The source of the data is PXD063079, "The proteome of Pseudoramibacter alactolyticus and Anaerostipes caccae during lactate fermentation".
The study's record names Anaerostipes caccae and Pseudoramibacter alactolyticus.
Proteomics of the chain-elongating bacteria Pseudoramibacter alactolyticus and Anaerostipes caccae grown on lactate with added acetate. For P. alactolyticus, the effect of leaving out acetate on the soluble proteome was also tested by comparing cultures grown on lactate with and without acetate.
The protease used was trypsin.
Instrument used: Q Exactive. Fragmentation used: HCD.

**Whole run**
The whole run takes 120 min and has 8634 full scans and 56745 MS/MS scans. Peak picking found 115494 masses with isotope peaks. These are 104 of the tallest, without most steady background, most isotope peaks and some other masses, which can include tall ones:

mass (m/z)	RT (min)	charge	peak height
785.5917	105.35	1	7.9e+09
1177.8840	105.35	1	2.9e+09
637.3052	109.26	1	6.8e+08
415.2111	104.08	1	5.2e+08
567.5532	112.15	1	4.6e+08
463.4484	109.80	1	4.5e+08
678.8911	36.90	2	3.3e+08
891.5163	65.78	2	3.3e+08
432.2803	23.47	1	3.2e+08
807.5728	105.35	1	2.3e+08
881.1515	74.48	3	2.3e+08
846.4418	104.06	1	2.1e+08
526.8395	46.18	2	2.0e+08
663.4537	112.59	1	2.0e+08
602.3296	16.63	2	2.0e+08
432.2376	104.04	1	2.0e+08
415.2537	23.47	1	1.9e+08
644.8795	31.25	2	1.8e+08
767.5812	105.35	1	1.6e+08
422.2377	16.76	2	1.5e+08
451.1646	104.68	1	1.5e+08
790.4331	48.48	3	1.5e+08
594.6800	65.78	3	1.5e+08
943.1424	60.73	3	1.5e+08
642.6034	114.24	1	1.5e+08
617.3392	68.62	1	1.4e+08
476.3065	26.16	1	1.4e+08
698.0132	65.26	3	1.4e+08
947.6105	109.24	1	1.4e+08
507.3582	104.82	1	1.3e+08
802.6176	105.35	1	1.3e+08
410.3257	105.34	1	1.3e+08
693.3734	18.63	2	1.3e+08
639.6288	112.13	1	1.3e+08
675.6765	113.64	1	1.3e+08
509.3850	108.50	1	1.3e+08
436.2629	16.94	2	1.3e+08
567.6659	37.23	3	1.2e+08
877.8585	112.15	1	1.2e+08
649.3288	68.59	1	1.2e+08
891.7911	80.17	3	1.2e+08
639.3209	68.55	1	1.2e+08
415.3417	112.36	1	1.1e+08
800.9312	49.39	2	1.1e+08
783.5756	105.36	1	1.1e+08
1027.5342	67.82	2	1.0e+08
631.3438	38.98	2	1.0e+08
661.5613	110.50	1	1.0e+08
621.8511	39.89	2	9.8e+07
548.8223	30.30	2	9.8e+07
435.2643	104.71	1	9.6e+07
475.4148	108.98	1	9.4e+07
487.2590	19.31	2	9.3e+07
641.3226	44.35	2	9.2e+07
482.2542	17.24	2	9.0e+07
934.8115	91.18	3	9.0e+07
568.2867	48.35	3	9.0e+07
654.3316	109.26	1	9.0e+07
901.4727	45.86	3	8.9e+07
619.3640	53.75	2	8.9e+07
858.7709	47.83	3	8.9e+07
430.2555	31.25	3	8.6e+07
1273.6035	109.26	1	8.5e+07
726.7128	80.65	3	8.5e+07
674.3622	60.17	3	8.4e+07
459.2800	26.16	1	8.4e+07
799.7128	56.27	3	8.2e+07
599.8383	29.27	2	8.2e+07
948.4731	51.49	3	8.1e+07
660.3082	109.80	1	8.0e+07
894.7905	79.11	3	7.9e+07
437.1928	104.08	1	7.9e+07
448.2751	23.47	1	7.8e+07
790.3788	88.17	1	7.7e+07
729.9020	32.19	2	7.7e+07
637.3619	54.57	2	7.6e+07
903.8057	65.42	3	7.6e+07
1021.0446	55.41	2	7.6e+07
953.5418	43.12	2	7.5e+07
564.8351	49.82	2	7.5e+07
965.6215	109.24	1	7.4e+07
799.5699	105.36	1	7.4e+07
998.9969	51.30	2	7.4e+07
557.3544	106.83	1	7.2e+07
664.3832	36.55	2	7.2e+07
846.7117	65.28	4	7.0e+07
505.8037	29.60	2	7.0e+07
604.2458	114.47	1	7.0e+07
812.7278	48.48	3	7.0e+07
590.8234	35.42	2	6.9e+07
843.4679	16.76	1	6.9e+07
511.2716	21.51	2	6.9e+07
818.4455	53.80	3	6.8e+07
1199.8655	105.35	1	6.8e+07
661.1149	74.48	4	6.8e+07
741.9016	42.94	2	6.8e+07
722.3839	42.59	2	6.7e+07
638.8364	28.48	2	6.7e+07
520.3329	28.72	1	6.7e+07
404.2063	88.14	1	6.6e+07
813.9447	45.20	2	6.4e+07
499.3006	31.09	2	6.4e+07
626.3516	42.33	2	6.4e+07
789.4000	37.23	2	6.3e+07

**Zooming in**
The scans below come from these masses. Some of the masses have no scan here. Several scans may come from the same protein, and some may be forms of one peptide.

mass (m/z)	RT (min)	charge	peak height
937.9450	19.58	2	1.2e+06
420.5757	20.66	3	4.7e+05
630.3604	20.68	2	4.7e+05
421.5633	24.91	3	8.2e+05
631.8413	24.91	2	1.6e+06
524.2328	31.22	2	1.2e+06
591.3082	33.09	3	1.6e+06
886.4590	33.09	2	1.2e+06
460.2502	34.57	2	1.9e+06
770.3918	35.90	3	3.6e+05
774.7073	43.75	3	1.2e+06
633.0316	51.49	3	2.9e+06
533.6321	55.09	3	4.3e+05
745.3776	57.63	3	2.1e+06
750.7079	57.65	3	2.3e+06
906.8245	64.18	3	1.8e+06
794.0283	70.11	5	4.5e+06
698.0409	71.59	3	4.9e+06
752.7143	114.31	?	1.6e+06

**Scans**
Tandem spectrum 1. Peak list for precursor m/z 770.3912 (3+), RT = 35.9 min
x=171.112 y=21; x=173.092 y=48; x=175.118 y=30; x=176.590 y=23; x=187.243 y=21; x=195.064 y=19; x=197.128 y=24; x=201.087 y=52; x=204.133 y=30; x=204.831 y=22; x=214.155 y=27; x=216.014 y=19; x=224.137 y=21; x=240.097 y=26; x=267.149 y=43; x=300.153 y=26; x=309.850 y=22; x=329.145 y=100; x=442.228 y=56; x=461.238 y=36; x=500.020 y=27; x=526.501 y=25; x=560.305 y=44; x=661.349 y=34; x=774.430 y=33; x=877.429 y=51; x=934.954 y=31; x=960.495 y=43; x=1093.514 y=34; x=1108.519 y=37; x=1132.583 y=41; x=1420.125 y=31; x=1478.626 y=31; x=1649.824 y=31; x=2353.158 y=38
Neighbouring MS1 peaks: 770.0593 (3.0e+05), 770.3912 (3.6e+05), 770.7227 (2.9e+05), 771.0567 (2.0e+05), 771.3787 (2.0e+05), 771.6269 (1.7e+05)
Labelled peaks: 204.13 [y2]; 461.24 [y4]; 560.31 [y5]; 661.35 [y6]; 774.43 [y7]; 960.50 [y9]; 877.43 [y15^2+]; 201.09 [b2]; 329.15 [b3]; 442.23 [b4]; 173.09 [a2]; 300.15 [internal GEI]
Candidate sequences: {"AEQLINYC[Carbamidomethyl]VEKGEITVEQGK via the M+1 peak": 0.99}

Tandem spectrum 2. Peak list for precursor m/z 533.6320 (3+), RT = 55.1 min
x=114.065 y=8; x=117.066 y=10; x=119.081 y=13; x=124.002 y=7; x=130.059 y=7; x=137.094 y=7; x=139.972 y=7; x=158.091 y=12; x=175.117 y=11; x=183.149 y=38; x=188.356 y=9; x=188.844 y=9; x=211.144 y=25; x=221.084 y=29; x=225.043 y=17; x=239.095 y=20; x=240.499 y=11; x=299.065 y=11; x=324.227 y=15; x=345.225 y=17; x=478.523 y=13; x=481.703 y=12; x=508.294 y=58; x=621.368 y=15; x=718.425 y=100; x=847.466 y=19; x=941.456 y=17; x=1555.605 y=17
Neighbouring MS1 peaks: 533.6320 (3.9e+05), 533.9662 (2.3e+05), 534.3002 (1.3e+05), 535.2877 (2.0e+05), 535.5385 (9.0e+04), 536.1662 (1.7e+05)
Labelled peaks: 175.12 [y1]; 345.23 [y3]; 508.29 [y4]; 621.37 [y5]; 718.43 [y6]; 847.47 [y7]; 158.09 [y1-NH3]; 183.15 [internal PI-CO]; 211.14 [internal PI]; 324.23 [internal PIL]
Candidate sequences: {"EADPILLEPIYGLR": 0.90}

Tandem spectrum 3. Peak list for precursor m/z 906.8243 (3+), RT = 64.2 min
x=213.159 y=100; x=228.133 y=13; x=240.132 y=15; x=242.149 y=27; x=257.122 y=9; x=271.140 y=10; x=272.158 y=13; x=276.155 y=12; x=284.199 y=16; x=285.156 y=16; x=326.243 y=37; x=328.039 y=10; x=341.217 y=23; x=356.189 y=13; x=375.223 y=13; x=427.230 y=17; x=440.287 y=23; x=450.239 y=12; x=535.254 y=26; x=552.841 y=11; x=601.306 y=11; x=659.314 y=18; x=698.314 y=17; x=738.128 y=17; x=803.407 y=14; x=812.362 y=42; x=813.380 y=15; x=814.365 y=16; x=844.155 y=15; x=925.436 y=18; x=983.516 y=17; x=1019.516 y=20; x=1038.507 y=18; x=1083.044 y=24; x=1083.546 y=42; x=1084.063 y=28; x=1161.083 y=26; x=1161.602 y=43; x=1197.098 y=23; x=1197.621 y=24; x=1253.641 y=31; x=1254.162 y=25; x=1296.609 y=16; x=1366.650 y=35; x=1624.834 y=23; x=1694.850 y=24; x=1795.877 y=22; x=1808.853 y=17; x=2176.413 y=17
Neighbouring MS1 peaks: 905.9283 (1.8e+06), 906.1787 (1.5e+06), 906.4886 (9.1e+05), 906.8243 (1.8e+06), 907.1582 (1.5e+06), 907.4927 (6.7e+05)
Labelled peaks: 276.16 [y2]; 375.22 [y3]; 535.25 [y4]; 698.31 [y5]; 812.36 [y6]; 925.44 [y7]; 1366.65 [y11]; 1694.85 [y14]; 1795.88 [y15]; 983.52 [y17^2+]; 1083.04 [y20^2+]; 1161.08 [y22^2+]; 213.16 [b2]; 326.24 [b3]; 803.41 [y13-H2O^2+]; 228.13 [internal AGV]; 242.15 [internal LAG]; 271.14 [internal GAAA]; 272.16 [internal AVT]; 284.20 [internal VLA]; 285.16 [internal AGVG]; 341.22 [internal LIN]; 1083.55 [y20^2+ isotope]
Candidate sequences: {"IVLAGVGAAAVTAEKAEQLINYC[Carbamidomethyl]VEK via the M+1 peak": 0.90, "IVLAGVGAAAVTAEKAEQ[Deamidated]LINYC[Carbamidomethyl]VEK": 0.10}
Deamidation and a 13C precursor both add about 1 Da.

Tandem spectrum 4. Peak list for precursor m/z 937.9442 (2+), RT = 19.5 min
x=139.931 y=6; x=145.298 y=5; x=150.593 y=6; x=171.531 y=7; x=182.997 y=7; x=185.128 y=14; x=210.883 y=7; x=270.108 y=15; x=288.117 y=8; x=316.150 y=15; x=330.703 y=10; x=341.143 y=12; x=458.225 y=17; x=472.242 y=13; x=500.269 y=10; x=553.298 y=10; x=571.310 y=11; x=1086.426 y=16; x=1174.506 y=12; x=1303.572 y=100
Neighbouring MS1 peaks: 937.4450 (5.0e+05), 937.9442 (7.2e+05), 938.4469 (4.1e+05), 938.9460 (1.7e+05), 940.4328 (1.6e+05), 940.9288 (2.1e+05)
Labelled peaks: 1303.57 [y14]; 185.13 [b2]; 472.24 [b5]; 571.31 [b6]; 316.15 [y3-NH3]; 553.30 [b6-H2O]; 270.11 [internal PGD]; 288.12 [internal ASE]; 341.14 [internal PGDA]
Candidate sequences: {"IAASEVPGDAAAANTDSDAK via the M+1 peak": 0.60}

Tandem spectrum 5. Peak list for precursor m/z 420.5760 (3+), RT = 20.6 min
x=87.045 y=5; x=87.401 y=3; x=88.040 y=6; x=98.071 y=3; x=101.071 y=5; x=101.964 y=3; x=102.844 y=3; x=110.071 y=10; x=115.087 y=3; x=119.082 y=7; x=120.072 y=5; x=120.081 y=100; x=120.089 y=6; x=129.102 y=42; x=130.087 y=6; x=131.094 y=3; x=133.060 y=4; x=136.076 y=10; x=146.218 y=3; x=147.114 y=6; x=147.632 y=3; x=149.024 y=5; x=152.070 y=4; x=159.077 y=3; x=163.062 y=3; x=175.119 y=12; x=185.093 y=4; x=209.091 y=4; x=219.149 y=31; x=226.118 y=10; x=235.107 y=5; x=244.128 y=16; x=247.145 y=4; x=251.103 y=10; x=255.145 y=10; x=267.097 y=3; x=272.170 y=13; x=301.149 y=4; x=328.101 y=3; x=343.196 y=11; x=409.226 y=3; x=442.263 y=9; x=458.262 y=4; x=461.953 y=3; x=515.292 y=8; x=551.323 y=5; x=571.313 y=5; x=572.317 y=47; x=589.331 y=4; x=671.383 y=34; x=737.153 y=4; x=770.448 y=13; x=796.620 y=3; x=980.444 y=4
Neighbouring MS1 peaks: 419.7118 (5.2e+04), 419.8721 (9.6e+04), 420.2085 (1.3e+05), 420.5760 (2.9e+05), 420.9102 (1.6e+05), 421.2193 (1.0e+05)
Labelled peaks: 175.12 [y1]; 272.17 [y2]; 515.29 [y5]; 572.32 [y6]; 671.38 [y7]; 770.45 [y8]; 247.15 [b2]; 589.33 [b5]; 255.15 [y2-NH3]; 571.31 [b5-H2O]; 219.15 [a2]; 244.13 [internal DK]; 301.15 [internal VGGS]; 343.20 [internal VDK]; 442.26 [internal VDKV]; 88.04 [immonium D]; 120.08 [immonium F]
Candidate sequences: {"FVDKVVGGSVPR": 0.99}

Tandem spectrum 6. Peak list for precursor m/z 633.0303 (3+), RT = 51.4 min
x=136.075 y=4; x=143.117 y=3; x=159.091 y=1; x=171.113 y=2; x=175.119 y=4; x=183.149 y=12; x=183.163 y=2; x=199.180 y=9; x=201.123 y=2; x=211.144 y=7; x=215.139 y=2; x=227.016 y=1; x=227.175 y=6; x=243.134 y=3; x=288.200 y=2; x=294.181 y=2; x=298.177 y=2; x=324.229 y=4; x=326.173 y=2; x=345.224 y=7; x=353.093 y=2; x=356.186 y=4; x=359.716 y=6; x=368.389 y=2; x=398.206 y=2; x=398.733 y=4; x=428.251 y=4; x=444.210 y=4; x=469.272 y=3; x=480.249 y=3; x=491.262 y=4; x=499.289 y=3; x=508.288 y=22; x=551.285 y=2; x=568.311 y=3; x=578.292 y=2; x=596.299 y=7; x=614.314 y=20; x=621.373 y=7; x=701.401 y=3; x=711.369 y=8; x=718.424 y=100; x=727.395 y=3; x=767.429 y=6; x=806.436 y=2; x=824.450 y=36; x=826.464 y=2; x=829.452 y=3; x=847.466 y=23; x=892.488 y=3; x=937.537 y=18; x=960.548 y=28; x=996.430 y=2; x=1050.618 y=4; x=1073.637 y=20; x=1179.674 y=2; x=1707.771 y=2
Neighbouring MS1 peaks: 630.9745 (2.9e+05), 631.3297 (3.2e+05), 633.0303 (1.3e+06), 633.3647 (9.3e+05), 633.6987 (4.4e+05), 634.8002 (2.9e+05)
Compared with scan 2, the neutral mass is about 298.19 Da heavier. Shared peaks include that scan's y1, y3, y4, y5, y6 and y7.
Labelled peaks: 175.12 [y1]; 288.20 [y2]; 345.22 [y3]; 508.29 [y4]; 621.37 [y5]; 718.42 [y6]; 359.72 [y6^2+]; 847.47 [y7]; 960.55 [y8]; 1073.64 [y9]; 171.11 [b2]; 428.25 [b4]; 499.29 [b5]; 614.31 [b6]; 711.37 [b7]; 356.19 [b7^2+]; 824.45 [b8]; 937.54 [b9]; 469.27 [b9^2+]; 1050.62 [b10]; 1179.67 [b11]; 491.26 [y4-NH3]; 701.40 [y6-NH3]; 829.45 [y7-H2O]; 596.30 [b6-H2O]; 806.44 [b8-H2O]; 143.12 [a2]; 183.15 [internal PI-CO]; 199.18 [internal IL-CO]; 211.14 [internal PI]; 215.14 [internal LE-CO]; 227.18 [internal IL]; 243.13 [internal LE]; 324.23 [internal PIL]; 326.17 [internal DPI]; 444.21 [internal KEAD]; 136.08 [immonium Y]
Candidate sequences: {"GLKEADPILLEPIYGLR": 0.99}

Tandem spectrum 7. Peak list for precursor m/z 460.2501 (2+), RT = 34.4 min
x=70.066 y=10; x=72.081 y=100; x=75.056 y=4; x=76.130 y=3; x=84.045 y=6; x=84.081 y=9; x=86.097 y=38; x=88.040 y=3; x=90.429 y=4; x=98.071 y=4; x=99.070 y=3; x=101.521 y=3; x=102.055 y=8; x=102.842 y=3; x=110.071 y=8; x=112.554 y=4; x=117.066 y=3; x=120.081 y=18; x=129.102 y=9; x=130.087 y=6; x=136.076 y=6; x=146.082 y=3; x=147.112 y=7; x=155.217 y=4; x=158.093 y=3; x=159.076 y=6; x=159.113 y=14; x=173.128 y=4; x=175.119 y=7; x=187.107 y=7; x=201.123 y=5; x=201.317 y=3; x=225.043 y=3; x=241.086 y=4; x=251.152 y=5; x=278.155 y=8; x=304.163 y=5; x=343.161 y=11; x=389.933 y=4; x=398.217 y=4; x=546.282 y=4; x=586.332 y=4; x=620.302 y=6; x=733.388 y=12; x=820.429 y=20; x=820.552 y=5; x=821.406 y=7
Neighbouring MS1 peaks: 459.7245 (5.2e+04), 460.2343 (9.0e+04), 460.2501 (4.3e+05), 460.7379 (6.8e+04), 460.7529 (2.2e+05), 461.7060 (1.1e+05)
Labelled peaks: 147.11 [y1]; 278.16 [y2]; 620.30 [y5]; 733.39 [y6]; 820.43 [y7]; 187.11 [b2]; 129.10 [y1-H2O]; 130.09 [y1-NH3]; 159.11 [a2]; 173.13 [internal SL-CO]; 201.12 [internal SL]; 343.16 [internal LND]; 72.08 [immonium V]; 84.08 [immonium K-NH3]; 86.10 [immonium L/I]; 88.04 [immonium D]
Candidate sequences: {"VSLNDLMK": 0.95}

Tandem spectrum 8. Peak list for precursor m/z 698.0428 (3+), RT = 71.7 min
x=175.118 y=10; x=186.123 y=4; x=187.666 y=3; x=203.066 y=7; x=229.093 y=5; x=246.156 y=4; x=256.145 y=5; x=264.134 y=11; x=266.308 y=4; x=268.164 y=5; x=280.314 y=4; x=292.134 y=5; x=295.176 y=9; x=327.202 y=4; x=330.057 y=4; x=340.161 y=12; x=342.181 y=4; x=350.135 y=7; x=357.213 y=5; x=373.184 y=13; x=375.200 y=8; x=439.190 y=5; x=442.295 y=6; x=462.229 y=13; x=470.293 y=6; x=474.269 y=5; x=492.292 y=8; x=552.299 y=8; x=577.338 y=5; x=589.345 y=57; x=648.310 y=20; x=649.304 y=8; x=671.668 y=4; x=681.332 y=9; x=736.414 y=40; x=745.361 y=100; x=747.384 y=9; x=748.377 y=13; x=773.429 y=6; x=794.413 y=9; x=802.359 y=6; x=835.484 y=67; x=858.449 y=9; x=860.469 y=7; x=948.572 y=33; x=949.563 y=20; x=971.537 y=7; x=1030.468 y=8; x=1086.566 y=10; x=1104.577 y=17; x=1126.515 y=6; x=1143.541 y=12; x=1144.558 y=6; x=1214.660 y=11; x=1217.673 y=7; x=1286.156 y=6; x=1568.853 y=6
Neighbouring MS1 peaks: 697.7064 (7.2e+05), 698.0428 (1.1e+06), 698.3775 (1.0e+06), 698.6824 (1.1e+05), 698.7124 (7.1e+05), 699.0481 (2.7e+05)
Labelled peaks: 175.12 [y1]; 246.16 [y2]; 375.20 [y3]; 462.23 [y4]; 648.31 [y5]; 745.36 [y6]; 373.18 [y6^2+]; 858.45 [y7]; 971.54 [y8]; 1086.57 [y9]; 1214.66 [y10]; 292.13 [b2]; 439.19 [b3]; 649.30 [b5-NH3]; 747.38 [b6-H2O]; 748.38 [b6-NH3]; 860.47 [b7-H2O]; 1104.58 [b9-NH3]; 552.30 [b9-H2O^2+]; 1217.67 [b10-NH3]; 264.13 [a2]; 327.20 [internal INV]; 357.21 [internal IKD]; 474.27 [internal FINV]
Candidate sequences: {"QYFINVIKDLIPWSEAR": 0.90}

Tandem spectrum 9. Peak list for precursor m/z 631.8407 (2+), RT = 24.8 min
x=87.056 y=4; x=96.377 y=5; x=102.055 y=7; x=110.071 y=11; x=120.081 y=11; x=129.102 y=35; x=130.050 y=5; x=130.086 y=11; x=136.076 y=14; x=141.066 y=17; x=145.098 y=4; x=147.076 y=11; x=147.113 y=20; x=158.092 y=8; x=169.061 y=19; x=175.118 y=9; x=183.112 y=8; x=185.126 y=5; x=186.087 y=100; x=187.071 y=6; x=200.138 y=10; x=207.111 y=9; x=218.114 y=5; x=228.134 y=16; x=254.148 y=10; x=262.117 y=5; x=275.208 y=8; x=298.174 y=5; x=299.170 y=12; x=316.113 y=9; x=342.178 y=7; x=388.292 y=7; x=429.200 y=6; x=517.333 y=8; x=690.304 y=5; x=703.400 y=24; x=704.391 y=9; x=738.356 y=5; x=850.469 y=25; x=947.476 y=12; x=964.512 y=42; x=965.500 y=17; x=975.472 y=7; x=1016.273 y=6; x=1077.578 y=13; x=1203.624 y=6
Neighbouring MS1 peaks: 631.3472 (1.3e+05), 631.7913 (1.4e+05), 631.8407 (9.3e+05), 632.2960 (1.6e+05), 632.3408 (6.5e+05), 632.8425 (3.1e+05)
Labelled peaks: 147.11 [y1]; 275.21 [y2]; 388.29 [y3]; 517.33 [y4]; 703.40 [y6]; 850.47 [y7]; 964.51 [y8]; 186.09 [b2]; 299.17 [b3]; 129.10 [y1-H2O]; 130.09 [y1-NH3]; 947.48 [y8-NH3]; 169.06 [b2-NH3]; 158.09 [a2]; 187.07 [internal GE]; 200.14 [internal NI-CO]; 228.13 [internal NI]; 262.12 [internal NF]; 316.11 [internal GEE]; 342.18 [internal NIN]; 429.20 [internal GEEL]; 87.06 [immonium N]; 102.06 [immonium E]; 120.08 [immonium F]
Candidate sequences: {"ANINFGEELKK": 0.99}

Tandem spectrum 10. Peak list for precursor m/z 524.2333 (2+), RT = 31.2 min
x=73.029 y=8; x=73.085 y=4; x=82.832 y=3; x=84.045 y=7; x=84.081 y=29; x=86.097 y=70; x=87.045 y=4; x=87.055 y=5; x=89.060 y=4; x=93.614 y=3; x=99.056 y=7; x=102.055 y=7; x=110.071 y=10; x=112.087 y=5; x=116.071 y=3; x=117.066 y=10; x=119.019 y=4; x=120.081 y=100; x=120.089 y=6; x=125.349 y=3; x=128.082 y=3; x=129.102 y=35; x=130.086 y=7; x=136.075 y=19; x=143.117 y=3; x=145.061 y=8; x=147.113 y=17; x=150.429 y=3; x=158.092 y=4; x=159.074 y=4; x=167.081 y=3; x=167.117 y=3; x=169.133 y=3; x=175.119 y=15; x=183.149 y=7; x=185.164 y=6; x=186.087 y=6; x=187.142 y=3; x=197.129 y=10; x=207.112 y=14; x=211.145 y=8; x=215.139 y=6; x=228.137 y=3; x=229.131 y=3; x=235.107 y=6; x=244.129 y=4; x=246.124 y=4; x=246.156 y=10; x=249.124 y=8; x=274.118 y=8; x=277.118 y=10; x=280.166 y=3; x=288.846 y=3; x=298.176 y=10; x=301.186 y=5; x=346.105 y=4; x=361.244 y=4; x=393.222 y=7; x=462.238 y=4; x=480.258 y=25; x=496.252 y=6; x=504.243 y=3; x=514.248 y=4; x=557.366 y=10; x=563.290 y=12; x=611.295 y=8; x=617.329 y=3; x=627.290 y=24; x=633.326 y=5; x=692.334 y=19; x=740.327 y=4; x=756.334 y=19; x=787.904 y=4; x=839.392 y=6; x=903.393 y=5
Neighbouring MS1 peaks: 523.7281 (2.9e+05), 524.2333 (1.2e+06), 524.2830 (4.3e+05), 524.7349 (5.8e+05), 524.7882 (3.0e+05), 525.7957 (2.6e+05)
Labelled peaks: 175.12 [y1]; 246.16 [y2]; 393.22 [y3]; 480.26 [y4]; 627.29 [y5]; 756.33 [y6]; 903.39 [y7]; 145.06 [b2]; 158.09 [y1-NH3]; 229.13 [y2-NH3]; 563.29 [y5-CH4SO]; 692.33 [y6-CH4SO]; 274.12 [b3-H2O]; 117.07 [a2]; 84.05 [immonium E-H2O]; 102.06 [immonium E]; 112.09 [immonium R-NH3]; 120.08 [immonium F]
Candidate sequences: {"GSFEM[Oxidation]SFAR": 0.99}

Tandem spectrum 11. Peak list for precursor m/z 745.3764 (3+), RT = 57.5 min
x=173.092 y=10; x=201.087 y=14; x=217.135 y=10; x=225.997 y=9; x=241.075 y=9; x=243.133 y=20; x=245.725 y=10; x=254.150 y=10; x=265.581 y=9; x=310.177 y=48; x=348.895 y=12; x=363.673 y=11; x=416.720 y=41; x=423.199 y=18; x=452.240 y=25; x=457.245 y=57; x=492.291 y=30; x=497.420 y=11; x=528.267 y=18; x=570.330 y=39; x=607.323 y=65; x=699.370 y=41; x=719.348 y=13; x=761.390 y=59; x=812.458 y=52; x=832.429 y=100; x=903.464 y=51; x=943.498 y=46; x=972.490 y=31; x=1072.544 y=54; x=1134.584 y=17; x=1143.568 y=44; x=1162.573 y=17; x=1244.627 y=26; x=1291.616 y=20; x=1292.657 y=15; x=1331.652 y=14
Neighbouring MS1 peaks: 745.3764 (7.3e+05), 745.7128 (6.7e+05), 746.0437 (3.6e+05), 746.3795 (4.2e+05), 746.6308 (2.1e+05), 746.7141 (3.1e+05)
Labelled peaks: 310.18 [y2]; 457.25 [y3]; 570.33 [y4]; 699.37 [y5]; 812.46 [y6]; 943.50 [y7]; 1072.54 [y8]; 1143.57 [y9]; 1244.63 [y10]; 1331.65 [y11]; 492.29 [b5]; 607.32 [b6]; 761.39 [b8]; 832.43 [b9]; 416.72 [b9^2+]; 903.46 [b10]; 452.24 [b10^2+]; 1162.57 [b13]; 1291.62 [b14]; 528.27 [y8-NH3^2+]; 972.49 [b11-H2O]; 1134.58 [a13]; 173.09 [internal TA]; 201.09 [internal AE]; 243.13 [internal LE]; 423.20 [internal GHLD]
Candidate sequences: {"AIGHLDPGAASTAEMLEIFYK": 0.99}

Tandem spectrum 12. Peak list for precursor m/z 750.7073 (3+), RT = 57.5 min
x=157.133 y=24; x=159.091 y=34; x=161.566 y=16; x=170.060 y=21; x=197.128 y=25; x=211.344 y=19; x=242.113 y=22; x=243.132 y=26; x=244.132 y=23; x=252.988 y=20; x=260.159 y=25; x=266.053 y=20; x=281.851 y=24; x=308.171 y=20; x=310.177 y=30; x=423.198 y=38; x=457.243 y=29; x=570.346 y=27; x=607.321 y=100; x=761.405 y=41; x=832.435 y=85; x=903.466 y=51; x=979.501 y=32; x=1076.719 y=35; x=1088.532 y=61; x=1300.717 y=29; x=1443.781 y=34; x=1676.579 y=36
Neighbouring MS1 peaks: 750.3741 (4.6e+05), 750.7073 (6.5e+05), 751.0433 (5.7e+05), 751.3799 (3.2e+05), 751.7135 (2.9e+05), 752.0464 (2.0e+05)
Against scan 11, the neutral mass is about 15.99 Da heavier. Recurring here: that scan's b6, b8, b9, b10, y2 and y3. Shifted by that mass: that scan's y8 to 1088.53.
Labelled peaks: 310.18 [y2]; 457.24 [y3]; 1088.53 [y8]; 607.32 [b6]; 761.41 [b8]; 832.44 [b9]; 903.47 [b10]; 157.13 [a2]; 243.13 [internal LE]; 308.17 [internal IGH]; 423.20 [internal GHLD]
Candidate sequences: {"AIGHLDPGAASTAEM[Oxidation]LEIFYK": 0.90}

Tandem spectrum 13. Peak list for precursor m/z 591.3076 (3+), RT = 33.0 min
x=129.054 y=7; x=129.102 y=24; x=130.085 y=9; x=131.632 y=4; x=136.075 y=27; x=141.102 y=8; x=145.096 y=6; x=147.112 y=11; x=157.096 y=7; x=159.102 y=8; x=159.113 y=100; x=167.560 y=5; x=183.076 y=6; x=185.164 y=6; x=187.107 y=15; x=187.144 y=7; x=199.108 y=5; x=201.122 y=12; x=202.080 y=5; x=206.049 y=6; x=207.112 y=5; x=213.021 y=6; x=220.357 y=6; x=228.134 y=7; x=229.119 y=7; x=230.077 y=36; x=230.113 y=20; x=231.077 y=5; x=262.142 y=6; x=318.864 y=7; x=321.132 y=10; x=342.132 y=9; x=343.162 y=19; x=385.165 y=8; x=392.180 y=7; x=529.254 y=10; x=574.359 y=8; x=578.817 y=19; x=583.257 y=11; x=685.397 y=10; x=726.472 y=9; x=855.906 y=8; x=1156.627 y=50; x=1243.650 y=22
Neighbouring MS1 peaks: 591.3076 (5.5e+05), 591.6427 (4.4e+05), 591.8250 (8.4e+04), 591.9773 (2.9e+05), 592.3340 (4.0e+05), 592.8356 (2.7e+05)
Labelled peaks: 147.11 [y1]; 262.14 [y2]; 574.36 [y5]; 1156.63 [y10]; 578.82 [y10^2+]; 1243.65 [y11]; 187.11 [b2]; 529.25 [b5]; 129.10 [y1-H2O]; 130.09 [y1-NH3]; 685.40 [y6-NH3]; 159.11 [a2]; 201.12 [internal LS]; 202.08 [internal DN-CO]; 228.13 [internal NL]; 229.12 [internal DL]; 230.08 [internal DN]; 342.13 [internal PED]; 343.16 [internal DNL]
Candidate sequences: {"SVDNLSPEDLQALKDK": 0.90}

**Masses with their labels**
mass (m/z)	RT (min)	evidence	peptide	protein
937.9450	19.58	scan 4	IAASEVPGDAAAANTDSDAK via the M+1 peak (uncertain)	Poly(Hydroxyalkanoate) granule-associated protein (E6MIP2), if the peptide is right
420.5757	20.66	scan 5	FVDKVVGGSVPR	fusA
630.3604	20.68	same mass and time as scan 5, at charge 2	FVDKVVGGSVPR	fusA
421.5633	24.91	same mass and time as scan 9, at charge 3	ANINFGEELKK	Poly(Hydroxyalkanoate) granule-associated protein (E6MIP2)
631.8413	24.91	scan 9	ANINFGEELKK	Poly(Hydroxyalkanoate) granule-associated protein (E6MIP2)
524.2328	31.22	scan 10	GSFEM[Oxidation]SFAR	fusA
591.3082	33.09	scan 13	SVDNLSPEDLQALKDK	Poly(Hydroxyalkanoate) granule-associated protein (E6MIP2)
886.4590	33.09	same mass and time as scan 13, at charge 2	SVDNLSPEDLQALKDK	Poly(Hydroxyalkanoate) granule-associated protein (E6MIP2)
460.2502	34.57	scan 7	VSLNDLMK	Poly(Hydroxyalkanoate) granule-associated protein (E6MIP2)
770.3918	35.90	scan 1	AEQLINYC[Carbamidomethyl]VEKGEITVEQGK via the M+1 peak	Poly(Hydroxyalkanoate) granule-associated protein (E6MIP2)
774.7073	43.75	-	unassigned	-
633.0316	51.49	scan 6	GLKEADPILLEPIYGLR	fusA
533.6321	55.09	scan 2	EADPILLEPIYGLR	fusA
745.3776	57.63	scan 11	AIGHLDPGAASTAEMLEIFYK	dhaL
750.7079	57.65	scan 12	AIGHLDPGAASTAEM[Oxidation]LEIFYK	dhaL
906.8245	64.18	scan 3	IVLAGVGAAAVTAEKAEQLINYC[Carbamidomethyl]VEK via the M+1 peak	Poly(Hydroxyalkanoate) granule-associated protein (E6MIP2)
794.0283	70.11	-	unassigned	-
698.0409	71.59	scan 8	QYFINVIKDLIPWSEAR	dhaL
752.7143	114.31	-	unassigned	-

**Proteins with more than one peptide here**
- Scans 1, 3, 7, 9 and 13: 5 peptides of Poly(Hydroxyalkanoate) granule-associated protein (HMP0721_1877, E6MIP2). These scans cover residues 2-47 and 79-102 of its 122 residues. Scan 4 may belong here too.
- Scans 2, 5, 6 and 10: 4 peptides of Elongation factor G (fusA, E6MJ20). These scans cover residues 520-531, 588-604 and 663-671 of its 704 residues.
- Scans 8, 11 and 12: 2 peptides of phosphoenolpyruvate--glycerone phosphotransferase (dhaL, E6MG44). These scans cover residues 8-24 and 191-211 of its 216 residues.